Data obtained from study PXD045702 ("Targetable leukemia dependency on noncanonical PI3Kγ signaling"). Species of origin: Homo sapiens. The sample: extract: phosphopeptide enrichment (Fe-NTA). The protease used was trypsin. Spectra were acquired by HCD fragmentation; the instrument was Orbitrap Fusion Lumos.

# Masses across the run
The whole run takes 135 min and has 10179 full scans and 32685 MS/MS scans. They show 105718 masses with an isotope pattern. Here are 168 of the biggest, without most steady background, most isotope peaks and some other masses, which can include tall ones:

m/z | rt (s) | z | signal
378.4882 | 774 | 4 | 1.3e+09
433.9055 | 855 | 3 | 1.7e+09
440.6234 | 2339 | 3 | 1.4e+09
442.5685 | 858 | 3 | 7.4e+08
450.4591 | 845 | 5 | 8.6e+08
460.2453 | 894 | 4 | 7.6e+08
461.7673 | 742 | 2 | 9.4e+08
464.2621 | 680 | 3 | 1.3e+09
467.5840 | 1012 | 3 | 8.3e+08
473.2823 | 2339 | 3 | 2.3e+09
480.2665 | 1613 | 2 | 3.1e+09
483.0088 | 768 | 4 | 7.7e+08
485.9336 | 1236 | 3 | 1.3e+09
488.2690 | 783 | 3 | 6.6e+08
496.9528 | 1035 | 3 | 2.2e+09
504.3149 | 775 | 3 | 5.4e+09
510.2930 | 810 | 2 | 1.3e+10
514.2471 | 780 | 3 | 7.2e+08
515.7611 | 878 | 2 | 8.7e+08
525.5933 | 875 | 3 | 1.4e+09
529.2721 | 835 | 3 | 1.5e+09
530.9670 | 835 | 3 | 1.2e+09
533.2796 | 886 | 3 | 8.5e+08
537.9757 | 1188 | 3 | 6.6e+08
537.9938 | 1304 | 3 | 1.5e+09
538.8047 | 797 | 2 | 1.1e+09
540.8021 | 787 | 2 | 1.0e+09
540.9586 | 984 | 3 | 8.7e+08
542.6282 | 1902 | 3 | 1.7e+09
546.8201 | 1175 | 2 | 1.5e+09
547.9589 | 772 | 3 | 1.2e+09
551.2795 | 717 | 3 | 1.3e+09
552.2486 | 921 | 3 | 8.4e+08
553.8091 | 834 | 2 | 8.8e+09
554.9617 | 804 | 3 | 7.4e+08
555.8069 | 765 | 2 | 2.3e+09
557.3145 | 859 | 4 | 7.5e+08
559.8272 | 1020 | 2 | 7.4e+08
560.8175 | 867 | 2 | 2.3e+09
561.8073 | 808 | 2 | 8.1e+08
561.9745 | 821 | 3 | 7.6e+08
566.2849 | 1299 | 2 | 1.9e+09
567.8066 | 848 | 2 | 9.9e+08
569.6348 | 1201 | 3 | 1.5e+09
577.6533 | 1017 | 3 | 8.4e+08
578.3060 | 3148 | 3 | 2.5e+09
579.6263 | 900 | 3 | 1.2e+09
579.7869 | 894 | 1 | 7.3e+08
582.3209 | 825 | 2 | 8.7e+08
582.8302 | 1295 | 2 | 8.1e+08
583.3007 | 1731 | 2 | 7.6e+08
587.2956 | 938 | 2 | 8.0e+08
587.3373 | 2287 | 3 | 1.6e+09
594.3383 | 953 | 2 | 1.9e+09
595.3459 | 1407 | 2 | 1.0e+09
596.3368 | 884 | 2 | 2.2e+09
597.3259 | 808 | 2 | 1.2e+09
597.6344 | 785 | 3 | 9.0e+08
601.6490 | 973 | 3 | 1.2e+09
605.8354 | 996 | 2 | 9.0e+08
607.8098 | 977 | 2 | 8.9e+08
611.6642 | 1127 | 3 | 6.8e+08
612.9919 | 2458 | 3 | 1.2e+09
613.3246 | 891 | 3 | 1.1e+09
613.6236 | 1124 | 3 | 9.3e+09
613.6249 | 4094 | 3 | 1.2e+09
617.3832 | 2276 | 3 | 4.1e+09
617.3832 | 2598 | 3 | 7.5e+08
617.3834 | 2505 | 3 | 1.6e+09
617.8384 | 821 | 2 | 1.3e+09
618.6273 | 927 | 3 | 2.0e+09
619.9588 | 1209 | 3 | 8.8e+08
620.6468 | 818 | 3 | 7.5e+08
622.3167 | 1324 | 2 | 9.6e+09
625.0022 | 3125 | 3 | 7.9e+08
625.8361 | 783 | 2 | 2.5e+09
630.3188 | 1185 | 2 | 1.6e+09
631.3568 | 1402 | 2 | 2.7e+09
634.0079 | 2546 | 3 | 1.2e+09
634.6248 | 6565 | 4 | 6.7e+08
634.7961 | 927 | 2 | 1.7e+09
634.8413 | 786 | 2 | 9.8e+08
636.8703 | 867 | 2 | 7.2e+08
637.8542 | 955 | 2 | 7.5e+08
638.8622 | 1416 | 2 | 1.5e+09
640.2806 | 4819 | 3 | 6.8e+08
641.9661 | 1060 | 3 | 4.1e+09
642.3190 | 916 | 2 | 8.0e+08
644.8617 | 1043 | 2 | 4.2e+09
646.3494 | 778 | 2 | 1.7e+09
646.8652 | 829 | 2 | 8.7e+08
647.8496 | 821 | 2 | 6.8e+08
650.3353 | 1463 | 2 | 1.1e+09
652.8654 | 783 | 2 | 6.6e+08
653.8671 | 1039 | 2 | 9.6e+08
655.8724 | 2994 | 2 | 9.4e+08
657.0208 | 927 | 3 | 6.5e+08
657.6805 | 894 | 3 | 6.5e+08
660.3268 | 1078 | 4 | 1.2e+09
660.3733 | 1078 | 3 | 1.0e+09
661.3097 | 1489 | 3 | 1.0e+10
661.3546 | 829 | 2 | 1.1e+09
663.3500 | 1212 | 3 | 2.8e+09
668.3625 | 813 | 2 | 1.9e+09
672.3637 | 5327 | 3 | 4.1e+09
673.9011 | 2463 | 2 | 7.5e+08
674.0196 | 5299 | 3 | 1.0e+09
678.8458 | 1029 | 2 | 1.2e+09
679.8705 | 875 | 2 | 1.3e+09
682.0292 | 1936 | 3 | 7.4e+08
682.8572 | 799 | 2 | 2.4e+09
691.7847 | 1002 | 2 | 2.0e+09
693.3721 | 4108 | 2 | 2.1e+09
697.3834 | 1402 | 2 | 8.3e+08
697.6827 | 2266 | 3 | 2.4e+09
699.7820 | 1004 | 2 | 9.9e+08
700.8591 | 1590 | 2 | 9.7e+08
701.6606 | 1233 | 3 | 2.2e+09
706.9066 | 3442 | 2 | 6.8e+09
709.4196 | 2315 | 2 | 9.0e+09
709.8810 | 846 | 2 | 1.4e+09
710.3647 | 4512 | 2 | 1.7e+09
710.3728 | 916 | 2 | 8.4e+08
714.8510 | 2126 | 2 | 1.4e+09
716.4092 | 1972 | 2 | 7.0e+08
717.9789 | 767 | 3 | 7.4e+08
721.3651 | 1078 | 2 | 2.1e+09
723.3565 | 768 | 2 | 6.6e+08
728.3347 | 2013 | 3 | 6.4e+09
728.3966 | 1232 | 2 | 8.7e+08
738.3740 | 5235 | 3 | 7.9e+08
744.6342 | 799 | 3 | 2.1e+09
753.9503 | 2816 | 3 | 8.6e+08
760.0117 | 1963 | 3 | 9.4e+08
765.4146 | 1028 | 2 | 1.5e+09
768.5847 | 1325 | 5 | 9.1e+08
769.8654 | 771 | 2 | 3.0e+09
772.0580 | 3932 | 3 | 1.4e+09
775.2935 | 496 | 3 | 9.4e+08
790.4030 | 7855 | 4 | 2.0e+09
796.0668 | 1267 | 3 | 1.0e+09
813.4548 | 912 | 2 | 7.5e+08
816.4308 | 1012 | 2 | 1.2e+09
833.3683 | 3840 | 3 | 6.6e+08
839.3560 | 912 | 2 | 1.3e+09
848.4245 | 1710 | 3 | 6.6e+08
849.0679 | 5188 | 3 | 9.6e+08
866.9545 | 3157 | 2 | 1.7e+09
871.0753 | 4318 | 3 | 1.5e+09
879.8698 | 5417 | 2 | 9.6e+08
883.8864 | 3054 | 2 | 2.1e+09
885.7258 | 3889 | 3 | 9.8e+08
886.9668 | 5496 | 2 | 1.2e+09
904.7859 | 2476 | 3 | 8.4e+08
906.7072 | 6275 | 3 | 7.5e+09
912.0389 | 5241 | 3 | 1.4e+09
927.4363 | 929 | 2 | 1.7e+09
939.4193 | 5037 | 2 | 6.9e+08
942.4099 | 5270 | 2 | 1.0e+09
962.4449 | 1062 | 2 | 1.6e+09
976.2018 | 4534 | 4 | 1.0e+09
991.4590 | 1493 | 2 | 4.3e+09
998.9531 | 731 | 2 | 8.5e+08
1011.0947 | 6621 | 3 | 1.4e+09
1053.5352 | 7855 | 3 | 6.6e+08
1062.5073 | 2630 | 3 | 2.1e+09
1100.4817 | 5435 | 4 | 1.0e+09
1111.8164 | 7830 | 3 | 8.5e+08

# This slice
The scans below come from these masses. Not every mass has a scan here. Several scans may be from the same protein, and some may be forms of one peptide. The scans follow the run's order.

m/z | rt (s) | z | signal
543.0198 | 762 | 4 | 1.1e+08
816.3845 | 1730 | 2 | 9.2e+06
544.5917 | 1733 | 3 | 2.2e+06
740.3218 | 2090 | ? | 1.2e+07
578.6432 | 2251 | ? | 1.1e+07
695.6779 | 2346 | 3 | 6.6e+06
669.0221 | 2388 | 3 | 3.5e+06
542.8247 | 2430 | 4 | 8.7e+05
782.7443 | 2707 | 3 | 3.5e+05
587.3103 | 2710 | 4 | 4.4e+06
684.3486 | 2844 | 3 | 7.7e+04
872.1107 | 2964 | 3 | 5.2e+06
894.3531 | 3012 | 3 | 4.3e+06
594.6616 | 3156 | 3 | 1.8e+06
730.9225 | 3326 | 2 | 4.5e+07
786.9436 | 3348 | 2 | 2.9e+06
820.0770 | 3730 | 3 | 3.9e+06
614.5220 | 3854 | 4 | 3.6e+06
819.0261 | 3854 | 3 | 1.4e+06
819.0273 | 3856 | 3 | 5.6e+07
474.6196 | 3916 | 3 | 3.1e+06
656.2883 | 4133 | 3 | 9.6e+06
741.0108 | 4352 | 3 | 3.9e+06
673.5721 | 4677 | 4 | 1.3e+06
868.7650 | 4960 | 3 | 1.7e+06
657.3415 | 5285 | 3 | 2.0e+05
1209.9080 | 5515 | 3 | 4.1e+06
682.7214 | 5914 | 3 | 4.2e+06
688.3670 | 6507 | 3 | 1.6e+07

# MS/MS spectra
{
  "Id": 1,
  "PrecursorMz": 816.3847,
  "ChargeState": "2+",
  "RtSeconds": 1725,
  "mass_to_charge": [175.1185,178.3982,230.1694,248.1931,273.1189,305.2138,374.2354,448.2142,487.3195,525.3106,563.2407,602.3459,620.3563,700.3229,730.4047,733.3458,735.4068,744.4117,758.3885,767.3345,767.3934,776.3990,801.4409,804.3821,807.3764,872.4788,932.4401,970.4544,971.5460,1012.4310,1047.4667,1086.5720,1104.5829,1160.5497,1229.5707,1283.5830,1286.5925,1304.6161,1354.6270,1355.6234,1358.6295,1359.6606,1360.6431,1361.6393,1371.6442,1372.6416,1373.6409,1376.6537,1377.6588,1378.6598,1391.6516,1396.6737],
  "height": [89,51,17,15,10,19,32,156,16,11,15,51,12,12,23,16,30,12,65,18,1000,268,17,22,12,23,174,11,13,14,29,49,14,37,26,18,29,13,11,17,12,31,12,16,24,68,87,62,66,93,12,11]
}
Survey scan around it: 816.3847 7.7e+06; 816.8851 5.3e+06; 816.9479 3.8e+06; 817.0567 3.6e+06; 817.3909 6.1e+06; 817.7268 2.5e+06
Best match: (+304.21)-S(+79.97)LDGAAAVDSADR
How sure: almost certain, 99%
Source protein: Protein 4.1 (EPB41, P11171)
Identified fragments: y1 at 175.1185, y4 at 448.2142, y5 at 563.2407, y7 at 733.3458, y8 at 804.3821, y10 at 932.4401, y11 at 1047.4667, y12 at 1160.5497, b3 at 700.3229, b7 at 970.4544, y2-NH3 at 273.1189, b2-H3PO4 at 487.3195, b3-H3PO4 at 602.3459, b5-H3PO4 at 730.4047, b6-H3PO4 at 801.4409, b7-H3PO4 at 872.4788, b8-H3PO4 at 971.5460, b9-H3PO4 at 1086.5720, b12-H3PO4 at 1359.6606, p-H3PO4(2+) at 767.3934, p-H2O(2+) at 807.3764, cleaved tag at 305.2138

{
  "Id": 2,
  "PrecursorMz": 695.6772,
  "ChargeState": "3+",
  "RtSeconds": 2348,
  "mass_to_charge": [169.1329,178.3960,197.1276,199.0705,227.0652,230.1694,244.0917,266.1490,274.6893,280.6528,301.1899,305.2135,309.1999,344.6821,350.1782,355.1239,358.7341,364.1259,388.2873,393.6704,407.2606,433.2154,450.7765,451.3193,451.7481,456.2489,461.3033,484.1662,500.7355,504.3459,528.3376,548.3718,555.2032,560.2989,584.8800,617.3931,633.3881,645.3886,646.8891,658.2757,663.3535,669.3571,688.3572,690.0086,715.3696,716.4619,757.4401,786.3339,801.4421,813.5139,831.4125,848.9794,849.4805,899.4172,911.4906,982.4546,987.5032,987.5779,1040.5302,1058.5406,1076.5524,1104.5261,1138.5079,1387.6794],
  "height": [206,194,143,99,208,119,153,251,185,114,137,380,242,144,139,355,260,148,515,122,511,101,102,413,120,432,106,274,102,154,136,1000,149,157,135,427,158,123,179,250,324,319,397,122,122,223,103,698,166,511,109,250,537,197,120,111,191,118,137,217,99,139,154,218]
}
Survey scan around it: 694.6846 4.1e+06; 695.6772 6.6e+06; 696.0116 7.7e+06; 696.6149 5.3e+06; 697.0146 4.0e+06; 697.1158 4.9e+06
Best match: (+304.21)-S(+79.97)GEQITSSPVS(+79.97)PK(+304.21)
How sure: almost certain, 99%
Source protein: Inositol hexakisphosphate and diphosphoinositol-pentakisphosphate kinase 2 (PPIP5K2, O43314)
Identified fragments: y1 at 451.3193, y2 at 548.3718, y2(2+) at 274.6893, y3 at 715.3696, y5 at 911.4906, y5(2+) at 456.2489, b3 at 658.2757, b4 at 786.3339, b5 at 899.4172, y3-H3PO4 at 617.3931, y3-H3PO4(2+) at 309.1999, y4-H3PO4 at 716.4619, y4-H3PO4(2+) at 358.7341, y5-H3PO4 at 813.5139, y5-H3PO4(2+) at 407.2606, y6-H3PO4(2+) at 450.7765, y7-H3PO4 at 987.5779, b3-H3PO4 at 560.2989, b4-H3PO4 at 688.3572, b5-H3PO4 at 801.4421, b6-H2O at 982.4546, b8-H3PO4 at 1076.5524, int PV-CO at 169.1329, int PV at 197.1276, int PVS(+79.97) at 364.1259, cleaved tag at 305.2135

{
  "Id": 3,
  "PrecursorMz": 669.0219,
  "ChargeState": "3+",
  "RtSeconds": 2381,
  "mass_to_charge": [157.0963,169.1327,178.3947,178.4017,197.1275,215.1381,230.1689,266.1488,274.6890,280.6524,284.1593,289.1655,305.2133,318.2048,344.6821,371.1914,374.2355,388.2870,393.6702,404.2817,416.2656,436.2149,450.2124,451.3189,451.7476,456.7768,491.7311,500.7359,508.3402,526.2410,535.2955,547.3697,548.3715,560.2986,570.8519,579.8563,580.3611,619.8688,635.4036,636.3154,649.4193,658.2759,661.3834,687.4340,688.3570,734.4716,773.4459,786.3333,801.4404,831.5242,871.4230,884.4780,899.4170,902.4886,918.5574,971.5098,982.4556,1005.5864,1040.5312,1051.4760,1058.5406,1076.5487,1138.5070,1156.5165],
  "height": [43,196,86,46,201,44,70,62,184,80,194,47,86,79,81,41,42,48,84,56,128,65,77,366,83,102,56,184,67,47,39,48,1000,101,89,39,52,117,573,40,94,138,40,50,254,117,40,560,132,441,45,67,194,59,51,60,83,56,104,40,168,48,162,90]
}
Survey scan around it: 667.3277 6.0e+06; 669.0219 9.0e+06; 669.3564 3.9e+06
Relative to scan 2, this peptide measures about 79.97 Da lighter. The peaks in common include that scan's b3, b4, b5, y1, y2 and y2(2+). Moved by the same mass, divided by the ion's charge: scan 2's y3 to 635.4036, y5 to 831.5242, y5(2+) to 416.2656.
Best match: (+304.21)-S(+79.97)GEQITSSPVSPK(+304.21)
How sure: almost certain, 99%
Source protein: Inositol hexakisphosphate and diphosphoinositol-pentakisphosphate kinase 2 (PPIP5K2, O43314)
Identified fragments: y1 at 451.3189, y2 at 548.3715, y2(2+) at 274.6890, y3 at 635.4036, y3(2+) at 318.2048, y4 at 734.4716, y5 at 831.5242, y5(2+) at 416.2656, y6 at 918.5574, y7 at 1005.5864, b3 at 658.2759, b4 at 786.3333, b5 at 899.4170, b3-H3PO4 at 560.2986, b4-H3PO4 at 688.3570, b5-H3PO4 at 801.4404, b6-H3PO4 at 902.4886, b6-H2O at 982.4556, b8-H3PO4 at 1076.5487, b8-H2O at 1156.5165, a5 at 871.4230, int PV-CO at 169.1327, int PV at 197.1275, int IT at 215.1381, int SPV-H2O at 266.1488, int SPV at 284.1593, int EQI at 371.1914, cleaved tag at 305.2133

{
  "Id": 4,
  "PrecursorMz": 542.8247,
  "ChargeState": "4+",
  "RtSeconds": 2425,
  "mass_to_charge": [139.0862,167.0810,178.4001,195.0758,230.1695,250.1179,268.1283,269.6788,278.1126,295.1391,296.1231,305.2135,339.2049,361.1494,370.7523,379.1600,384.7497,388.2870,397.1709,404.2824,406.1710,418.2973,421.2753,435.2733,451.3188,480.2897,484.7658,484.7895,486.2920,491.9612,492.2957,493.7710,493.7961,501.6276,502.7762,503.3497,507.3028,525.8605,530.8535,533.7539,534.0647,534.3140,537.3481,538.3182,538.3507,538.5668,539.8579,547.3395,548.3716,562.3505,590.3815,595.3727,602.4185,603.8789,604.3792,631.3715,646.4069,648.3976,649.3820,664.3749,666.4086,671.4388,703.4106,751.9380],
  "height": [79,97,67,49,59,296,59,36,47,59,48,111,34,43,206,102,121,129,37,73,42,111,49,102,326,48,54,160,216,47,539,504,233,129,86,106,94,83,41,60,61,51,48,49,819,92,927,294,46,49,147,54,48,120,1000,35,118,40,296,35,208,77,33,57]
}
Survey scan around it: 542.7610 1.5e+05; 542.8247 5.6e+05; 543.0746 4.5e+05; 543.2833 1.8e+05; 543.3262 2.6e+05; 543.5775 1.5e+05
Best match: (+304.21)-IEVK(+304.21)EES(-18.01)PQSK(+304.21)
How sure: more likely than not, 80%
Close rivals: (+304.21)-IEVK(+304.21)EE(-18.01)SPQSK(+304.21), less likely, 5%
The fragments leave the site open.
Source protein: Protein 4.1 (EPB41, P11171)
Identified fragments (top candidate): y1 at 451.3188, y2 at 538.3507, y2(2+) at 269.6788, y3 at 666.4086, b1 at 418.2973, b2 at 547.3395, b3 at 646.4069, b4(2+) at 539.8579, b5(2+) at 604.3792, b7(2+) at 703.4106, b8(2+) at 751.9380, y3-H2O at 648.3976, y3-NH3 at 649.3820, b4-H2O(2+) at 530.8535, b5-H2O(2+) at 595.3727, p-H2O(4+) at 538.3182, p-NH3(4+) at 538.5668, int S(-18.01)P-CO at 139.0862, int S(-18.01)P at 167.0810, int ES(-18.01)P-H2O at 278.1126, int S(-18.01)PQ at 295.1391, int ES(-18.01)P at 296.1231, int K(+304.21)E at 562.3505, cleaved tag at 305.2135

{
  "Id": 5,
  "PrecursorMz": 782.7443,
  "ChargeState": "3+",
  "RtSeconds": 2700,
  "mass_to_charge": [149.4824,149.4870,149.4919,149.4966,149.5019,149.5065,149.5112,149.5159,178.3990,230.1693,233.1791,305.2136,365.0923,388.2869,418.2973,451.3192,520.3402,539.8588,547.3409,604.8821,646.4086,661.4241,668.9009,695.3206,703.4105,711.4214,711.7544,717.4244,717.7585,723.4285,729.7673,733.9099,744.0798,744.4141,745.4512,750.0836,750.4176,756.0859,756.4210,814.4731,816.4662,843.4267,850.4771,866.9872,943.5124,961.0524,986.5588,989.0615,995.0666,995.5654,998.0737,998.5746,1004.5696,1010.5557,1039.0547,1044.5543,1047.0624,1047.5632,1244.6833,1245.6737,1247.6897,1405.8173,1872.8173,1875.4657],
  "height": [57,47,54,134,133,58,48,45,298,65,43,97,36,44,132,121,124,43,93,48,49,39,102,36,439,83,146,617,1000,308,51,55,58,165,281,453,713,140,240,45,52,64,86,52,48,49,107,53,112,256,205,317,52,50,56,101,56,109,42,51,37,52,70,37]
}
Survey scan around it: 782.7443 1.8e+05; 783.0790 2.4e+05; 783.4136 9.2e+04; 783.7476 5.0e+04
Best match: (+304.21)-IEVK(+304.21)EES(+79.97)PQS(+79.97)K(+304.21)
How sure: almost certain, 99%
Source protein: Protein 4.1 (EPB41, P11171)
Identified fragments: y1 at 451.3192, y4 at 843.4267, b1 at 418.2973, b2 at 547.3409, b3 at 646.4086, b4(2+) at 539.8588, b6(2+) at 668.9009, y2-H3PO4 at 520.3402, y4-H3PO4 at 745.4512, b7-H3PO4 at 1405.8173, b7-H3PO4(2+) at 703.4105, p-H3PO4(3+) at 750.0836, int EVK(+304.21) at 661.4241, cleaved tag at 305.2136, p-H3PO4(3+)+i at 750.4176

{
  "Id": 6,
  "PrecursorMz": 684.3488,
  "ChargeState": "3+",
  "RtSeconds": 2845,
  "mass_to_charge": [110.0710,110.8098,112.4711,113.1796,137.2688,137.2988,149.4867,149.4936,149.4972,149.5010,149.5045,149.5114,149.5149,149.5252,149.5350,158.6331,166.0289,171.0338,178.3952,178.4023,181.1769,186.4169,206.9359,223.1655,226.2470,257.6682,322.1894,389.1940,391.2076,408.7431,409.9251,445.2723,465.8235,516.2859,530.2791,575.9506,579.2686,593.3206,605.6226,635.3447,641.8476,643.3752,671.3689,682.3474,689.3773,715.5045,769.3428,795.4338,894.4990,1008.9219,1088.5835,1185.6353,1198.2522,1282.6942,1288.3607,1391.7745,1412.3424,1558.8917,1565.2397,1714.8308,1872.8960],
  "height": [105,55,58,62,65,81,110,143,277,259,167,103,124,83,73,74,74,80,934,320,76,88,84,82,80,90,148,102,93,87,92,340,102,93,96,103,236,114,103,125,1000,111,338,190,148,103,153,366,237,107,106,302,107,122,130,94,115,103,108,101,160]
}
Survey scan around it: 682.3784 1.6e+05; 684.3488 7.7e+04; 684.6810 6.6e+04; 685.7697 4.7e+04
Best match: (+304.21)-AS(+79.97)PEPPGHVLAVYSSR
How sure: almost certain, 99%
Source protein: Calpain-15 (CAPN15, O75808)
Identified fragments: y6 at 682.3474, y7 at 795.4338, y8 at 894.4990, y9(2+) at 516.2859, y10 at 1088.5835, y11 at 1185.6353, y11(2+) at 593.3206, y12 at 1282.6942, y12(2+) at 641.8476, b4 at 769.3428, b8(2+) at 579.2686, b2-H3PO4 at 445.2723, b4-H3PO4 at 671.3689, b8-H3PO4(2+) at 530.2791, int PPGH at 389.1940, int PGHV at 391.2076, imm. H at 110.0710

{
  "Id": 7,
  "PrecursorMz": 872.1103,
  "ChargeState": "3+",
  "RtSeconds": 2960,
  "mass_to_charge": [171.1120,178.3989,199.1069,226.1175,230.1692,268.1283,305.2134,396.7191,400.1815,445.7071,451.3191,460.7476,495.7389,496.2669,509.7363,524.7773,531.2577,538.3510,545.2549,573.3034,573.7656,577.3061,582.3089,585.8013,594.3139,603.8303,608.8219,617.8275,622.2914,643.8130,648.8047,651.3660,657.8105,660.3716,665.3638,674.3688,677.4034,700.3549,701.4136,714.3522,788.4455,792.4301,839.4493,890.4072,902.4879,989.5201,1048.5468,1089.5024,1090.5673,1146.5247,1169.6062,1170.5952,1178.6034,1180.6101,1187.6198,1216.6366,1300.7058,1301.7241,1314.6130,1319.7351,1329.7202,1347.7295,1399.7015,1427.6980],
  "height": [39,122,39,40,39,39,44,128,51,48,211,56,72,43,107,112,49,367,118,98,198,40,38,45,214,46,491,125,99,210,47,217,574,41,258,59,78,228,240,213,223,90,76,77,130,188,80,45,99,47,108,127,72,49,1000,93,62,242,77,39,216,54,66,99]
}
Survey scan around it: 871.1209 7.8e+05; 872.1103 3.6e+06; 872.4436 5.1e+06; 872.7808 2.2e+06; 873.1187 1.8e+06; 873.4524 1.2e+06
Best match: (+304.21)-RFS(+79.97)DQAGPAIPTSNSYSK(+304.21)
How sure: almost certain, 99%
Source protein: Isoform 13 of Serine/threonine-protein kinase MARK2 (MARK2, Q7KZI7-13)
Identified fragments: y1 at 451.3191, y2 at 538.3510, y3 at 701.4136, y4 at 788.4455, y5 at 902.4879, y6 at 989.5201, y7 at 1090.5673, y8 at 1187.6198, y8(2+) at 594.3139, y9 at 1300.7058, b4 at 890.4072, b4(2+) at 445.7071, b5(2+) at 509.7363, b6 at 1089.5024, b6(2+) at 545.2549, b7 at 1146.5247, b7(2+) at 573.7656, b8(2+) at 622.2914, b9 at 1314.6130, b9(2+) at 657.8105, b10 at 1427.6980, b10(2+) at 714.3522, y8-H2O at 1169.6062, y8-NH3 at 1170.5952, y8-NH3(2+) at 585.8013, b3-H3PO4 at 677.4034, b4-H3PO4 at 792.4301, b4-H3PO4(2+) at 396.7191, b5-H3PO4(2+) at 460.7476, b6-H3PO4(2+) at 496.2669, b7-H3PO4 at 1048.5468, b7-H3PO4(2+) at 524.7773, b8-H3PO4(2+) at 573.3034, b9-H3PO4 at 1216.6366, b9-H3PO4(2+) at 608.8219, b9-H2O(2+) at 648.8047, b10-H3PO4 at 1329.7202, b10-H3PO4(2+) at 665.3638, a10 at 1399.7015, p-H3PO4(3+) at 839.4493, int PT-CO at 171.1120, int PT at 199.1069, int AGP at 226.1175, int PTSN at 400.1815, cleaved tag at 305.2134

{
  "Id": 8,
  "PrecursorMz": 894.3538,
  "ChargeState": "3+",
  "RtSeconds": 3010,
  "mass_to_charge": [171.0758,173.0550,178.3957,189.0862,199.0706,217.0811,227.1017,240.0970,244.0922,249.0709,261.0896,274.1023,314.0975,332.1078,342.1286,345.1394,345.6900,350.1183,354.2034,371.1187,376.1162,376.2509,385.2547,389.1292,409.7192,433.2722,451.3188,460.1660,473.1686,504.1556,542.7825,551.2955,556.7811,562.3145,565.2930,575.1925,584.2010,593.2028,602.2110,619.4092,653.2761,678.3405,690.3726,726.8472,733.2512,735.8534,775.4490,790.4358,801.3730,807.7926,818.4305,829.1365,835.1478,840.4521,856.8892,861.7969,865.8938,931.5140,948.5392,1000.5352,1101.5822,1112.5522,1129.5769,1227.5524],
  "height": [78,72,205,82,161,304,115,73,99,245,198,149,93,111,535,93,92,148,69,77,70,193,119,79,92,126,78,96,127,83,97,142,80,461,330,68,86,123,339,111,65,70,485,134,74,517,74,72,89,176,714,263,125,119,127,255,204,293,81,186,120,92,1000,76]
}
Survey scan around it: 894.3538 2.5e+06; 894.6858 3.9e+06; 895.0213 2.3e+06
Best match: (+304.21)-AGEQQLS(+79.97)EPEDMEMEAGDTDD
How sure: almost certain, 99%
Source protein: Ubiquitin carboxyl-terminal hydrolase 7 (USP7, Q93009)
Identified fragments: y2 at 249.0709, y3 at 350.1183, y6 at 593.2028, b1 at 376.2509, b2 at 433.2722, b3 at 562.3145, b4 at 690.3726, b5 at 818.4305, b6 at 931.5140, b8 at 1227.5524, y3-H2O at 332.1078, y5-H2O at 504.1556, y6-H2O at 575.1925, b7-H3PO4 at 1000.5352, b8-H3PO4 at 1129.5769, a5 at 790.4358, int AGD at 244.0922, int GDT at 274.1023, int PED at 342.1286, int AGDT at 345.1394, int EDM at 376.1162, int GDTD at 389.1292, int PEDM at 473.1686, int PEDME at 602.2110, int PEDMEM at 733.2512

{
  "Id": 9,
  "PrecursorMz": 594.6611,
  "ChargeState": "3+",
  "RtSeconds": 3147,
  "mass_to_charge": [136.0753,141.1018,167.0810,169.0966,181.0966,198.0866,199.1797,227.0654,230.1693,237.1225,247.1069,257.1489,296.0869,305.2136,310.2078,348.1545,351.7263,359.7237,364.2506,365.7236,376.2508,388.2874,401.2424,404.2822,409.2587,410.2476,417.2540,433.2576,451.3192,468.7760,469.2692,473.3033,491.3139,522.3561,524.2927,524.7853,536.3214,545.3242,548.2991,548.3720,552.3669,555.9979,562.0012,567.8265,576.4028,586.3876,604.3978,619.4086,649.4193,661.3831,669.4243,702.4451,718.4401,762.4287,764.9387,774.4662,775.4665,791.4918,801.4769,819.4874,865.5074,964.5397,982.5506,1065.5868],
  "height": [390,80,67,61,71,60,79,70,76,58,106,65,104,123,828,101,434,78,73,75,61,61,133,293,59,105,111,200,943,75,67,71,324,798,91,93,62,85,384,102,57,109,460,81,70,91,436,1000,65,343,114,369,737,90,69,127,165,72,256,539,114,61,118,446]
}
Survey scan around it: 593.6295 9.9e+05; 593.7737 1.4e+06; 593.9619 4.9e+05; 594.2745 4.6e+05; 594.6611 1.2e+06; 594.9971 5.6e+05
Best match: (+304.21)-VSLNTYT(+79.97)PAK(+304.21)
How sure: almost certain, 99%
Source protein: Inositol hexakisphosphate and diphosphoinositol-pentakisphosphate kinase 2 (PPIP5K2, O43314)
Identified fragments: y1 at 451.3192, y2 at 522.3561, y3 at 619.4086, y3(2+) at 310.2078, b1 at 404.2822, b2 at 491.3139, b3 at 604.3978, b4 at 718.4401, b5 at 819.4874, b6 at 982.5506, y4-H3PO4 at 702.4451, y4-H3PO4(2+) at 351.7263, y5-H3PO4 at 865.5074, y5-H3PO4(2+) at 433.2576, b2-H2O at 473.3033, b3-H2O at 586.3876, b5-H2O at 801.4769, b6-H2O at 964.5397, b7-H3PO4 at 1065.5868, a3 at 576.4028, a5 at 791.4918, p-H3PO4(3+) at 562.0012, int PA-CO at 141.1018, int PA at 169.0966, imm. Y at 136.0753, cleaved tag at 305.2136

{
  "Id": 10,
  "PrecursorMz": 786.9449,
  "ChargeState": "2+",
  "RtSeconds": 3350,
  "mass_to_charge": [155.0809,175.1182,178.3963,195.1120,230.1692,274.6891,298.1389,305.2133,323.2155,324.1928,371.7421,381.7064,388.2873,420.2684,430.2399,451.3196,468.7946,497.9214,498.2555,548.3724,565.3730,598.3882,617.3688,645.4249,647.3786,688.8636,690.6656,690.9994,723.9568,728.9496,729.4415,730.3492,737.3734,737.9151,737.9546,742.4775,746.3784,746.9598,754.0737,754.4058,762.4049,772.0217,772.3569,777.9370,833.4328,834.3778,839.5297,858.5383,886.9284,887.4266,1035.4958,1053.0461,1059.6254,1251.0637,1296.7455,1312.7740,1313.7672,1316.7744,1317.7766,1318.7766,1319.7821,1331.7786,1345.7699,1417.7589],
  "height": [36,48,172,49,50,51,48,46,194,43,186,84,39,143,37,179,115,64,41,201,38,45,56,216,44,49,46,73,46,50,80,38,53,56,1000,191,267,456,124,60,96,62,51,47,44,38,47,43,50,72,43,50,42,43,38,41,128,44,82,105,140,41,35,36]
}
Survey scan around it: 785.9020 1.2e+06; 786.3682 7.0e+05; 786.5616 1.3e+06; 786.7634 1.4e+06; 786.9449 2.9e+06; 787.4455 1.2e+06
Best match: (+304.21)-S(+79.97)RSFIFK(+304.21)
How sure: about even, 50%
Close rivals: (+304.21)-SRS(+79.97)FIFK(+304.21), about even, 45%
The fragments leave the site open.
Source protein: Dual adapter for phosphotyrosine and 3-phosphotyrosine and 3-phosphoinositide (DAPP1, Q9UN19)
Identified fragments (top candidate): y1 at 451.3196, y2 at 598.3882, y4 at 858.5383, b3-H3PO4 at 617.3688, p-H3PO4(2+) at 737.9546, p-H2O(2+) at 777.9370, cleaved tag at 305.2133

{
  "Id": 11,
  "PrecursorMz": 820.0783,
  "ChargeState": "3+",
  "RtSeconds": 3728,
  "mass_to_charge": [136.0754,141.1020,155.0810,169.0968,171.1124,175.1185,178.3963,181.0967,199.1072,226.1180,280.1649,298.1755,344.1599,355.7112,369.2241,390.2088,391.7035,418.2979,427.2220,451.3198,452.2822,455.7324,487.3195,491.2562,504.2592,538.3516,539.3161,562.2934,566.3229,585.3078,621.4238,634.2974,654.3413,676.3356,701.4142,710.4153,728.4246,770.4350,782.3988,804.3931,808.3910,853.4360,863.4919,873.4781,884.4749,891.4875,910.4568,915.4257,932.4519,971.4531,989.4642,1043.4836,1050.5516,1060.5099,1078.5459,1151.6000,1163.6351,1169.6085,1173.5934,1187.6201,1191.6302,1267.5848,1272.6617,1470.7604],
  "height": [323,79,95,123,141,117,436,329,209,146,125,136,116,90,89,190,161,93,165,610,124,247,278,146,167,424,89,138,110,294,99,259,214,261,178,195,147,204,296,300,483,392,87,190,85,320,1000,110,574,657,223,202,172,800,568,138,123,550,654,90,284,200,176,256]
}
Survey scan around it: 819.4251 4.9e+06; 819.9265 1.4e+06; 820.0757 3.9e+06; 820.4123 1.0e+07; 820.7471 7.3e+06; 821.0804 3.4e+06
Against scan 7, the neutral mass is about 156.10 Da lighter. The peaks in common include scan 7's y1, y2 and y3.
Best match: (+304.21)-FSDQAGPAIPTSNS(+79.97)YSK(+304.21)
How sure: highly likely, 95%
Source protein: Isoform 13 of Serine/threonine-protein kinase MARK2 (MARK2, Q7KZI7-13)
Identified fragments: y1 at 451.3198, y2 at 538.3516, y3 at 701.4142, y8 at 1267.5848, y8(2+) at 634.2974, b1 at 452.2822, b2 at 539.3161, b3 at 654.3413, b4 at 782.3988, b5 at 853.4360, b6 at 910.4568, b8 at 1078.5459, b9 at 1191.6302, y4-H3PO4 at 770.4350, y5-H3PO4 at 884.4749, y8-H3PO4 at 1169.6085, y8-H3PO4(2+) at 585.3078, a8 at 1050.5516, a9 at 1163.6351, int AGP at 226.1180, imm. Y at 136.0754

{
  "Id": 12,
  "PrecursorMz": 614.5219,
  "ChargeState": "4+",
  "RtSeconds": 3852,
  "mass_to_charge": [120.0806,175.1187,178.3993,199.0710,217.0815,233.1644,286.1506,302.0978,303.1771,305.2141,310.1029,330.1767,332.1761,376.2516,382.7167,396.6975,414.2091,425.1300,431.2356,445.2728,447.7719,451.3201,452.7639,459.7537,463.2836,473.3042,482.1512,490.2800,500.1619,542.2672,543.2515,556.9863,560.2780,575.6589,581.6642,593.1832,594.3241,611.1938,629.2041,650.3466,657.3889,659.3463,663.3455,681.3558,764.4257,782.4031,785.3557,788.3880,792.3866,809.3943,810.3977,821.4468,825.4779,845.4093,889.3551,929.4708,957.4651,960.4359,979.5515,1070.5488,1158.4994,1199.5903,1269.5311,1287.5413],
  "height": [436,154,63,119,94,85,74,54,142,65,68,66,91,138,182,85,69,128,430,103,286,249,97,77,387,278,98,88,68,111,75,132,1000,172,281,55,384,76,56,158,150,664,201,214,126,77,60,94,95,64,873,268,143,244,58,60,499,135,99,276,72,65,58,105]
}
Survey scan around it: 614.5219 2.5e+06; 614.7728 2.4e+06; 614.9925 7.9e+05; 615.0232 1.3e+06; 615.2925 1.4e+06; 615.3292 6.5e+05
Best match: (+304.21)-ASMSEFLES(+79.97)EDGEVEQQR
How sure: almost certain, 99%
Source protein: Polycomb protein SUZ12 (SUZ12, Q15022)
Identified fragments: y1 at 175.1187, y2 at 303.1771, y3 at 431.2356, y4 at 560.2780, y5 at 659.3463, y5(2+) at 330.1767, y6 at 788.3880, y7 at 845.4093, y8 at 960.4359, b1 at 376.2516, b2 at 463.2836, b3 at 594.3241, b4 at 681.3558, b5 at 810.3977, b6 at 957.4651, b7 at 1070.5488, b8 at 1199.5903, y2-NH3 at 286.1506, y3-NH3 at 414.2091, y4-H2O at 542.2672, y4-NH3 at 543.2515, y10-H3PO4 at 1158.4994, y11-H3PO4 at 1287.5413, b2-H2O at 445.2728, b4-H2O at 663.3455, b5-H2O at 792.3866, a5 at 782.4031, a6 at 929.4708, int SE-H2O at 199.0710, int SE at 217.0815, int EDG at 302.0978, imm. F at 120.0806, cleaved tag at 305.2141

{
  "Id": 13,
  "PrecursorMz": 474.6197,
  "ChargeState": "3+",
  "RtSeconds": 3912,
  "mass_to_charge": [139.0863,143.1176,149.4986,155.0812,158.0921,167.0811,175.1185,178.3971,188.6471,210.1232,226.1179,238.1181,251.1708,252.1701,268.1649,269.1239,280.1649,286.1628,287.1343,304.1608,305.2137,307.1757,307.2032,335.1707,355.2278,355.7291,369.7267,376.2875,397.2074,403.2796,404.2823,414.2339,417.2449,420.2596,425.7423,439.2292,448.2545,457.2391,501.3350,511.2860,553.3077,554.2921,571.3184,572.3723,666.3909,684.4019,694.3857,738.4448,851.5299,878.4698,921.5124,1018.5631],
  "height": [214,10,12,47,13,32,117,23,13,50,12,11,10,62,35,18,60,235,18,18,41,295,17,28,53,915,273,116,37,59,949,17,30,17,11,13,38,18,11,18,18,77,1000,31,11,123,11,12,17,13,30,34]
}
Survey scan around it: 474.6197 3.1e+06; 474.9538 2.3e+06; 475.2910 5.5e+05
Best match: (+304.21)-VPAS(-18.01)PLPGLER
How sure: highly likely, 90%
Source protein: Isoform 13 of Serine/threonine-protein kinase MARK2 (MARK2, Q7KZI7-13) (or a close relative)
Identified fragments: y1 at 175.1185, y2 at 304.1608, y3 at 417.2449, y5 at 571.3184, y5(2+) at 286.1628, y6 at 684.4019, y8(2+) at 425.7423, y9 at 921.5124, y10 at 1018.5631, b1 at 404.2823, b2 at 501.3350, b3 at 572.3723, b5 at 738.4448, b6 at 851.5299, y1-NH3 at 158.0921, y2-NH3 at 287.1343, y4-NH3 at 457.2391, y5-H2O at 553.3077, y5-NH3 at 554.2921, y6-H2O at 666.3909, a1 at 376.2875, int S(-18.01)P-CO at 139.0863, int PG at 155.0812, int S(-18.01)P at 167.0811, int PAS(-18.01) at 238.1181, int LPG at 268.1649, int S(-18.01)PL at 280.1649, int PAS(-18.01)P at 335.1707, int PGLE at 397.2074, int PAS(-18.01)PL at 448.2545, cleaved tag at 305.2137

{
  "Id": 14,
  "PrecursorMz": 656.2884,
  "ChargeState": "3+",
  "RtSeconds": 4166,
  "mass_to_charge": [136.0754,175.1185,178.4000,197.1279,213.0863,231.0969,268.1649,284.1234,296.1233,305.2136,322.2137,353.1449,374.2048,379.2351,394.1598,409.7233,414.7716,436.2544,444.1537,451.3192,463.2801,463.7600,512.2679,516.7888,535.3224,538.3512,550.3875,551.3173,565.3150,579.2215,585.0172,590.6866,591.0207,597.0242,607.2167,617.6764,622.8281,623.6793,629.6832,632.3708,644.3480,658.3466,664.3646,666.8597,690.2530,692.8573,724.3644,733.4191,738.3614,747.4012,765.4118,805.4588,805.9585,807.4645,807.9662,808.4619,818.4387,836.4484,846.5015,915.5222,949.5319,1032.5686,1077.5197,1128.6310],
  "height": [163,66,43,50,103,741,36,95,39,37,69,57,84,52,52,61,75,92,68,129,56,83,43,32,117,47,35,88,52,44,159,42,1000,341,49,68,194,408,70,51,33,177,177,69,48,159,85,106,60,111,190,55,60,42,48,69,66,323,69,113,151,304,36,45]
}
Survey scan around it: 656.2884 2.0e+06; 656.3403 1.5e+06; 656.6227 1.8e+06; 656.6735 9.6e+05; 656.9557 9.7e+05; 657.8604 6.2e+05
Best match: (+304.21)-MVETALT(+79.97)PDAC(+57.02)YPD
How sure: almost certain, 99%
Source protein: Immunoglobulin J chain (JCHAIN, P01591)
Identified fragments: y2 at 231.0969, y3 at 394.1598, b1 at 436.2544, b2 at 535.3224, b3 at 664.3646, b4 at 765.4118, b5 at 836.4484, b6 at 949.5319, y2-H2O at 213.0863, y5-H2O at 607.2167, b4-H2O at 747.4012, b5-H2O at 818.4387, b7-H3PO4 at 1032.5686, int PDA at 284.1234, int PDAC(+57.02) at 444.1537, imm. Y at 136.0754, cleaved tag at 305.2136

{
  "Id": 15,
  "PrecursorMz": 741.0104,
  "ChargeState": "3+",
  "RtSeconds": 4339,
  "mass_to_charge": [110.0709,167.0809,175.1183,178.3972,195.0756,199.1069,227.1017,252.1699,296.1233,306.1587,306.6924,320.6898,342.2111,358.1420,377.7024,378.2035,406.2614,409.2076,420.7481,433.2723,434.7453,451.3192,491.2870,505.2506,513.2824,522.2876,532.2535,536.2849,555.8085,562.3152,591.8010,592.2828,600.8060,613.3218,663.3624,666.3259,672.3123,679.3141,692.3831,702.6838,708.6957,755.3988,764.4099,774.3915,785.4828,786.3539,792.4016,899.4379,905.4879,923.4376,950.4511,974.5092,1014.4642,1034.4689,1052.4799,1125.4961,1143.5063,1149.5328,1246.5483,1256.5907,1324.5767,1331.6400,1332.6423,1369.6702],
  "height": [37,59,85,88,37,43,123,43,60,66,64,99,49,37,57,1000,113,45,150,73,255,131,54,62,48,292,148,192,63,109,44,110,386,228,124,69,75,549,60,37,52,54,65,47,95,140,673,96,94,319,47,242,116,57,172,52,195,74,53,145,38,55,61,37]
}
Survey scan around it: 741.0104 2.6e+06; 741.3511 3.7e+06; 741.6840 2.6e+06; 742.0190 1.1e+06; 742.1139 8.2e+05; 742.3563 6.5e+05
Best match: (+304.21)-QETELS(+79.97)PEMISSGSWR
How sure: almost certain, 99%
Source protein: Phenylalanine--tRNA ligase alpha subunit (FARSA, Q9Y285)
Identified fragments: y1 at 175.1183, y4 at 505.2506, y5 at 592.2828, y6 at 679.3141, y8 at 923.4376, y9 at 1052.4799, y10 at 1149.5328, b1 at 433.2723, b2 at 562.3152, b3 at 663.3624, b4 at 792.4016, b5 at 905.4879, y9-H2O at 1034.4689, y12-H3PO4(2+) at 666.3259, b4-H2O at 774.3915, b6-H3PO4 at 974.5092, b9-H3PO4 at 1331.6400, a4 at 764.4099, int PEM at 358.1420, b9-H3PO4+i at 1332.6423

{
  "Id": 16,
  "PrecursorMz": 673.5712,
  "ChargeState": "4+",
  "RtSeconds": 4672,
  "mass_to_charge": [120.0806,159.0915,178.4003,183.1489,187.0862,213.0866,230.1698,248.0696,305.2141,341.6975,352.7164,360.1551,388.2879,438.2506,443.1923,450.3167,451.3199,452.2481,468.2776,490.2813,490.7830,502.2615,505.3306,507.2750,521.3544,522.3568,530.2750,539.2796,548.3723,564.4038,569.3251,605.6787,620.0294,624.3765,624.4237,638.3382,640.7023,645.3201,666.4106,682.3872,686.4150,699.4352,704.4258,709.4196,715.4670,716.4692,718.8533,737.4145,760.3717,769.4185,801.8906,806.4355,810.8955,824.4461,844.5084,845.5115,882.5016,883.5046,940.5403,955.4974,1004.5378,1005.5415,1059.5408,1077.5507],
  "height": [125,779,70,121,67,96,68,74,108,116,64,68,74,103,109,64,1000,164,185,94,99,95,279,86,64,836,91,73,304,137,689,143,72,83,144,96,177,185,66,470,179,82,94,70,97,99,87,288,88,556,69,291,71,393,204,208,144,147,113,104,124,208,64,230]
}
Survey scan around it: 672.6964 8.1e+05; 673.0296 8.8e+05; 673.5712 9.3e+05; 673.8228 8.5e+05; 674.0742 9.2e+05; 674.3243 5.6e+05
Best match: (+304.21)-YTPASPSS(+79.97)PDFTTWSC(+57.02)AK(+304.21)
How sure: about even, 55%
Close rivals: (+304.21)-YTPASPS(+79.97)SPDFTTWSC(+57.02)AK(+304.21), less likely, 30%; (+304.21)-YTPAS(+79.97)PSSPDFTTWSC(+57.02)AK(+304.21), less likely, 15%
The fragments leave the site open.
Source protein: Calpain-15 (CAPN15, O75808)
Identified fragments (top candidate): y1 at 451.3199, y2 at 522.3568, y3 at 682.3872, y3(2+) at 341.6975, y4 at 769.4185, y5 at 955.4974, b1 at 468.2776, b2 at 569.3251, b4 at 737.4145, b5 at 824.4461, y2-NH3 at 505.3306, b5-H2O at 806.4355, b8-H3PO4 at 1077.5507, a4 at 709.4196, int PD at 213.0866, int SC(+57.02) at 248.0696, int PDF at 360.1551, imm. F at 120.0806, imm. W at 159.0915, cleaved tag at 305.2141

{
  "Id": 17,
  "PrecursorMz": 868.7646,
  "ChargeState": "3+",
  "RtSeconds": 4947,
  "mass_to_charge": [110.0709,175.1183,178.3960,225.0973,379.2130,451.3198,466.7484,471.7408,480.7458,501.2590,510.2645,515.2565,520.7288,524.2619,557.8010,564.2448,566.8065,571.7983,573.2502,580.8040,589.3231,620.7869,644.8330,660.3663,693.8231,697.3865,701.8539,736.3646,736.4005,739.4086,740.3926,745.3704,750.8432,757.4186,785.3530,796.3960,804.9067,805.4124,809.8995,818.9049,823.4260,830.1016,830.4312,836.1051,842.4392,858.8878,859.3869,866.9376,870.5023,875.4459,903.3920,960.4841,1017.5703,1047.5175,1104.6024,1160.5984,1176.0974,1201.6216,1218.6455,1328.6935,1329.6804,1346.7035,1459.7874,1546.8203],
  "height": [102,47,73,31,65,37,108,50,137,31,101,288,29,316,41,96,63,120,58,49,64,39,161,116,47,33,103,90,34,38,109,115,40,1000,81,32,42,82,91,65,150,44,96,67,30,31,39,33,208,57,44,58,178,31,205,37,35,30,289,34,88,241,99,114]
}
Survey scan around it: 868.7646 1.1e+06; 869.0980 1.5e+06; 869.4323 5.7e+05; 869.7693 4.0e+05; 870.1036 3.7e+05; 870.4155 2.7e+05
Best match: (+304.21)-S(+79.97)QSFSHSIQNSFLPPSSITR
How sure: highly likely, 85%
Close rivals: (+304.21)-SQS(+79.97)FSHSIQNSFLPPSSITR, less likely, 15%
The fragments leave the site open.
Source protein: Serine-rich coiled-coil domain-containing protein 2 (CCSER2, Q9H7U1)
Identified fragments (top candidate): y1 at 175.1183, y6 at 660.3663, y7 at 757.4186, y7(2+) at 379.2130, y8 at 870.5023, y9 at 1017.5703, y10 at 1104.6024, y11 at 1218.6455, y12 at 1346.7035, y13 at 1459.7874, y14 at 1546.8203, y15(2+) at 842.4392, b7(2+) at 573.2502, b9(2+) at 693.8231, b10(2+) at 750.8432, y7-H2O at 739.4086, y7-NH3 at 740.3926, y11-NH3 at 1201.6216, y12-H2O at 1328.6935, y12-NH3 at 1329.6804, b3-H3PO4 at 589.3231, b4-H3PO4 at 736.4005, b5-H3PO4 at 823.4260, b5-H2O at 903.3920, b6-H3PO4 at 960.4841, b6-H3PO4(2+) at 480.7458, b6-H2O(2+) at 520.7288, b7-H3PO4 at 1047.5175, b7-H3PO4(2+) at 524.2619, b7-H2O(2+) at 564.2448, b8-H3PO4 at 1160.5984, b8-H3PO4(2+) at 580.8040, b8-H2O(2+) at 620.7869, b9-H3PO4(2+) at 644.8330, b10-H3PO4(2+) at 701.8539, b11-H3PO4(2+) at 745.3704, b11-H2O(2+) at 785.3530, b12-H3PO4(2+) at 818.9049, b12-H2O(2+) at 858.8878, b12-NH3(2+) at 859.3869, b13-H3PO4(2+) at 875.4459, p-H3PO4(3+) at 836.1051, int SH at 225.0973, imm. H at 110.0709

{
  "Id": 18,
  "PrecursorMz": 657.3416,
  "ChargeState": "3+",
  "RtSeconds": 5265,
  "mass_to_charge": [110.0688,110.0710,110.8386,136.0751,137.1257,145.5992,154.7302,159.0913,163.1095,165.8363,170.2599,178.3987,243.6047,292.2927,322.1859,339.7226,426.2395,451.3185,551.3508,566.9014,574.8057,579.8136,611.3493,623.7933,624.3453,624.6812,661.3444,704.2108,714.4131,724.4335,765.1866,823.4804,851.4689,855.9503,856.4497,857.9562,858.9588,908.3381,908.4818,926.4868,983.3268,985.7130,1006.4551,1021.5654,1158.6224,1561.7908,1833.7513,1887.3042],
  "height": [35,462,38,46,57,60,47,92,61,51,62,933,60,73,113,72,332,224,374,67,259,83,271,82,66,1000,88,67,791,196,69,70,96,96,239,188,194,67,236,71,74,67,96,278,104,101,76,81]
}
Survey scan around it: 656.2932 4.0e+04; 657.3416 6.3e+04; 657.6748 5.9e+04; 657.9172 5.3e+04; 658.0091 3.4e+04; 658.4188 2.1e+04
Best match: (+304.21)-FVYHLS(+79.97)DLC(+57.02)K(+304.21)
How sure: almost certain, 99%
Source protein: Immunoglobulin J chain (JCHAIN, P01591)
Identified fragments: y1 at 451.3185, y2 at 611.3493, y3 at 724.4335, y5 at 1006.4551, b2 at 551.3508, b3 at 714.4131, b4 at 851.4689, b4(2+) at 426.2395, b7(2+) at 623.7933, y5-H3PO4 at 908.4818, y6-H3PO4 at 1021.5654, y7-H3PO4 at 1158.6224, y7-H3PO4(2+) at 579.8136, y8-H3PO4(2+) at 661.3444, b7-H3PO4(2+) at 574.8057, a4 at 823.4804, p-H3PO4(3+) at 624.6812, imm. H at 110.0710, imm. Y at 136.0751

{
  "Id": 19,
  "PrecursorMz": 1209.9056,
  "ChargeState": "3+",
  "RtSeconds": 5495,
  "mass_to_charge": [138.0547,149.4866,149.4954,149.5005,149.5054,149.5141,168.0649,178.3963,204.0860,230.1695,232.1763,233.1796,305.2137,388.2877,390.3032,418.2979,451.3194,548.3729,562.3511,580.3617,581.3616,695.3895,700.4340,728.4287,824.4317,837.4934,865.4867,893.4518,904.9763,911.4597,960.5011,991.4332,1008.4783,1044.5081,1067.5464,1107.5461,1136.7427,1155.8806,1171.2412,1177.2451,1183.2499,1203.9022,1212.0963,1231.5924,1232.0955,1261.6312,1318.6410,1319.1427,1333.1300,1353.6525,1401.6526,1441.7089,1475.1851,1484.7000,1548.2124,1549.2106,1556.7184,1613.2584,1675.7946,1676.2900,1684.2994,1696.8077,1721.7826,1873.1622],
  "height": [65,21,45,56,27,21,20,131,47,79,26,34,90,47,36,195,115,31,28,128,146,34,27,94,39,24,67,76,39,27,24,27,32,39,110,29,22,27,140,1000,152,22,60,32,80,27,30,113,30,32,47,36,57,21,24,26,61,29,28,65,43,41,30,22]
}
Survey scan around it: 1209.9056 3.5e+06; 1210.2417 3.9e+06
Best match: (+304.21)-LYFHSDTC(+57.02)LPLRPQEMEVDS(+79.97)EDEK(+304.21) with an M+1 precursor
How sure: highly likely, 95%
Source protein: Polycomb protein SUZ12 (SUZ12, Q15022)
Identified fragments: y1 at 451.3194, y2 at 580.3617, y3 at 695.3895, y4 at 824.4317, y5 at 991.4332, b1 at 418.2979, b2 at 581.3616, b3 at 728.4287, b4 at 865.4867, b6 at 1067.5464, b9 at 1441.7089, b19(2+) at 1318.6410, y2-H2O at 562.3511, y5-H3PO4 at 893.4518, y6-H3PO4 at 1008.4783, y7-H3PO4 at 1107.5461, y12-H3PO4 at 1721.7826, y15-H3PO4(2+) at 1044.5081, y18-H3PO4(2+) at 1231.5924, b22-H3PO4(2+) at 1475.1851, a1 at 390.3032, a3 at 700.4340, a4 at 837.4934, p-NH3(3+) at 1203.9022, cleaved tag at 305.2137, y18-H3PO4(2+)+i at 1232.0955, b19(2+)+i at 1319.1427

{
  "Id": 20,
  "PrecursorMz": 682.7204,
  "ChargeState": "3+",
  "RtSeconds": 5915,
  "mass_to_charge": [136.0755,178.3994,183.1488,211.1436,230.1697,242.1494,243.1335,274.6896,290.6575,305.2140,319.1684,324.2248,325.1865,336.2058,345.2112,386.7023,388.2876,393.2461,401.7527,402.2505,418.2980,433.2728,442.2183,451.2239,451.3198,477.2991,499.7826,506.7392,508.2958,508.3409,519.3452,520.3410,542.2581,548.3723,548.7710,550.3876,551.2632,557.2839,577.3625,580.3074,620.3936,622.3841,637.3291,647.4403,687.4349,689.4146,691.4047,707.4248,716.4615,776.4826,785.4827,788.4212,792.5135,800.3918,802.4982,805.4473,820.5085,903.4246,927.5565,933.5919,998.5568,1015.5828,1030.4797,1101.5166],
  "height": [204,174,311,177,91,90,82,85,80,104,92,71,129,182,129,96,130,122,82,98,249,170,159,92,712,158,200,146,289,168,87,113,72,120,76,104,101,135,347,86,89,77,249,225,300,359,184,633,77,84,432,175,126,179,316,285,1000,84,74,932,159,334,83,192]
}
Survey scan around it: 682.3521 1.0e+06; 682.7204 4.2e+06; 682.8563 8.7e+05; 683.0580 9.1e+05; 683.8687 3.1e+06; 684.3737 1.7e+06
Best match: (+304.21)-ITTSLLPINNGS(+79.97)K(+304.21)
How sure: almost certain, 99%
Source protein: Sorting nexin-1 (SNX1, Q13596)
Identified fragments: y1 at 451.3198, y5 at 903.4246, y7(2+) at 557.2839, b1 at 418.2980, b2 at 519.3452, b3 at 620.3936, b4 at 707.4248, b5 at 820.5085, b6 at 933.5919, y2-H3PO4 at 520.3410, y3-H3PO4 at 577.3625, y4-H3PO4 at 691.4047, y5-H3PO4 at 805.4473, y7-H3PO4 at 1015.5828, y7-H3PO4(2+) at 508.2958, y7-NH3(2+) at 548.7710, b4-H2O at 689.4146, b5-H2O at 802.4982, a5 at 792.5135, int LP-CO at 183.1488, int LP at 211.1436, int LLP at 324.2248, int PIN at 325.1865, cleaved tag at 305.2140

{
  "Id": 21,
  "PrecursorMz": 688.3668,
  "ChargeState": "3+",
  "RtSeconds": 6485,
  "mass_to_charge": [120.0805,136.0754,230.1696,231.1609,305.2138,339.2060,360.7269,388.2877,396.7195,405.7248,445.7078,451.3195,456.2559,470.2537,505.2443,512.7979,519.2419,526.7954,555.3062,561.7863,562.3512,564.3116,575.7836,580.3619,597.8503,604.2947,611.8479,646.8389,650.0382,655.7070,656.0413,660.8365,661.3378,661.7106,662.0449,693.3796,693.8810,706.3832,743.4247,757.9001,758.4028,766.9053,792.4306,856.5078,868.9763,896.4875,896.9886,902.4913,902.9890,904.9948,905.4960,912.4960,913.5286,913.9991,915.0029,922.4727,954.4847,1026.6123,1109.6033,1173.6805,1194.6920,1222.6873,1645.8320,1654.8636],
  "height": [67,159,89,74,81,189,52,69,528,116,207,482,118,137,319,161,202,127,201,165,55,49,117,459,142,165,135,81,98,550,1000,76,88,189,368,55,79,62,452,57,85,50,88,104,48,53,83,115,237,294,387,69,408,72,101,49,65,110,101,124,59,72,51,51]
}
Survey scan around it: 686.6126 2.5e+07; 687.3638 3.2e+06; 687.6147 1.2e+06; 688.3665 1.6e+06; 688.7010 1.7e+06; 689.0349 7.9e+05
Best match: (+304.21)-RFS(+79.97)DFLGLYEK(+304.21)
How sure: almost certain, 99%
Source protein: Sorting nexin-1 (SNX1, Q13596)
Identified fragments: y1 at 451.3195, y2 at 580.3619, y3 at 743.4247, y4 at 856.5078, y5 at 913.5286, y6 at 1026.6123, y7 at 1173.6805, b1(2+) at 231.1609, b4(2+) at 445.7078, b5(2+) at 519.2419, b6(2+) at 575.7836, b7(2+) at 604.2947, b8(2+) at 660.8365, y2-H2O at 562.3512, b3-H3PO4(2+) at 339.2060, b4-H3PO4 at 792.4306, b4-H3PO4(2+) at 396.7195, b5-H3PO4(2+) at 470.2537, b6-H3PO4(2+) at 526.7954, b7-H3PO4 at 1109.6033, b7-H3PO4(2+) at 555.3062, b8-H3PO4 at 1222.6873, b8-H3PO4(2+) at 611.8479, b9-H3PO4(2+) at 693.3796, b10-H3PO4(2+) at 757.9001, p-H3PO4(3+) at 655.7070, imm. F at 120.0805, imm. Y at 136.0754, cleaved tag at 305.2138, p-H3PO4(3+)+i at 656.0413, b8(2+)+i at 661.3378, b9-H3PO4(2+)+i at 693.8810, b10-H3PO4(2+)+i at 758.4028

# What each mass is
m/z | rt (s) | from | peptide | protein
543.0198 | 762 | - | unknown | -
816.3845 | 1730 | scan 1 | (+304.21)-S(+79.97)LDGAAAVDSADR | EPB41
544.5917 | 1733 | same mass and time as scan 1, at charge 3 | (+304.21)-S(+79.97)LDGAAAVDSADR | EPB41
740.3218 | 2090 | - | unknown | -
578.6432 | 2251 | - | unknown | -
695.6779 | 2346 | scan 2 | (+304.21)-S(+79.97)GEQITSSPVS(+79.97)PK(+304.21) | PPIP5K2
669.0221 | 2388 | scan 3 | (+304.21)-S(+79.97)GEQITSSPVSPK(+304.21) | PPIP5K2
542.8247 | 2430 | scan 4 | (+304.21)-IEVK(+304.21)EES(-18.01)PQSK(+304.21) (site uncertain) | EPB41
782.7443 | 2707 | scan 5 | (+304.21)-IEVK(+304.21)EES(+79.97)PQS(+79.97)K(+304.21) | EPB41
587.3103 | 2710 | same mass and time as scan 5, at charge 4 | (+304.21)-IEVK(+304.21)EES(+79.97)PQS(+79.97)K(+304.21) | EPB41
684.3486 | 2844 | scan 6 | (+304.21)-AS(+79.97)PEPPGHVLAVYSSR | CAPN15
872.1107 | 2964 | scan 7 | (+304.21)-RFS(+79.97)DQAGPAIPTSNSYSK(+304.21) | MARK2
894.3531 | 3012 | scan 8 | (+304.21)-AGEQQLS(+79.97)EPEDMEMEAGDTDD | USP7
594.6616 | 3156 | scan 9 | (+304.21)-VSLNTYT(+79.97)PAK(+304.21) | PPIP5K2
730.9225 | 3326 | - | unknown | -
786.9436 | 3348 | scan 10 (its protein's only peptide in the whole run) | (+304.21)-S(+79.97)RSFIFK(+304.21) (site uncertain) | DAPP1 (rests on one peptide)
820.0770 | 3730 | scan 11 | (+304.21)-FSDQAGPAIPTSNS(+79.97)YSK(+304.21) | MARK2
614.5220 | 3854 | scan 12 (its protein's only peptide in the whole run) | (+304.21)-ASMSEFLES(+79.97)EDGEVEQQR | SUZ12 (rests on one peptide)
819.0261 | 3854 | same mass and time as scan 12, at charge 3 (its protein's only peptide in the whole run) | (+304.21)-ASMSEFLES(+79.97)EDGEVEQQR | SUZ12 (rests on one peptide)
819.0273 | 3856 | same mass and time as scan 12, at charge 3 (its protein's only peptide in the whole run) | (+304.21)-ASMSEFLES(+79.97)EDGEVEQQR | SUZ12 (rests on one peptide)
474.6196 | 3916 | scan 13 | (+304.21)-VPAS(-18.01)PLPGLER | MARK2 (or a close relative)
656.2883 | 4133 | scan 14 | (+304.21)-MVETALT(+79.97)PDAC(+57.02)YPD | JCHAIN
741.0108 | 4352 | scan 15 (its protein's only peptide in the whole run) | (+304.21)-QETELS(+79.97)PEMISSGSWR | FARSA (rests on one peptide)
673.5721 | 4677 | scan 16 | (+304.21)-YTPASPSS(+79.97)PDFTTWSC(+57.02)AK(+304.21) (site uncertain) | CAPN15
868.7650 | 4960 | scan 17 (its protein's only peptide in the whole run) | (+304.21)-S(+79.97)QSFSHSIQNSFLPPSSITR (site uncertain) | CCSER2 (rests on one peptide)
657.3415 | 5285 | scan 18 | (+304.21)-FVYHLS(+79.97)DLC(+57.02)K(+304.21) | JCHAIN
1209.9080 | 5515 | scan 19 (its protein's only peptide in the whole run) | (+304.21)-LYFHSDTC(+57.02)LPLRPQEMEVDS(+79.97)EDEK(+304.21) with an M+1 precursor | SUZ12 (rests on one peptide)
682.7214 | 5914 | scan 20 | (+304.21)-ITTSLLPINNGS(+79.97)K(+304.21) | SNX1
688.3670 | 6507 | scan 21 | (+304.21)-RFS(+79.97)DFLGLYEK(+304.21) | SNX1

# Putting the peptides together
- Scans 1, 4 and 5: 2 peptides of Protein 4.1 (EPB41, P11171). These scans cover residues 182-192 and 542-554 of its 864 residues.
- Scans 2, 3 and 9: 2 peptides of Inositol hexakisphosphate and diphosphoinositol-pentakisphosphate kinase 2 (PPIP5K2, O43314). These scans cover residues 1006-1018 and 1179-1188 of its 1243 residues.
- Scans 6 and 16: 2 peptides of Calpain-15 (CAPN15, O75808). These scans cover residues 331-348 and 923-938 of its 1086 residues.
- Scans 7, 11 and 13: 3 peptides of Isoform 13 of Serine/threonine-protein kinase MARK2 (MARK2, Q7KZI7-13). These scans cover residues 374-391 and 419-429 of its 691 residues. 1 of the peptides could also come from a close relative.
- Scans 12 and 19: 2 peptides of Polycomb protein SUZ12 (SUZ12, Q15022). These scans cover residues 538-555 and 564-587 of its 739 residues.
- Scans 14 and 18: 2 peptides of Immunoglobulin J chain (JCHAIN, P01591). These scans cover residues 83-92 and 146-159 of its 159 residues.
- Scans 20 and 21: 2 peptides of Sorting nexin-1 (SNX1, Q13596). These scans cover residues 61-73 and 186-196 of its 522 residues.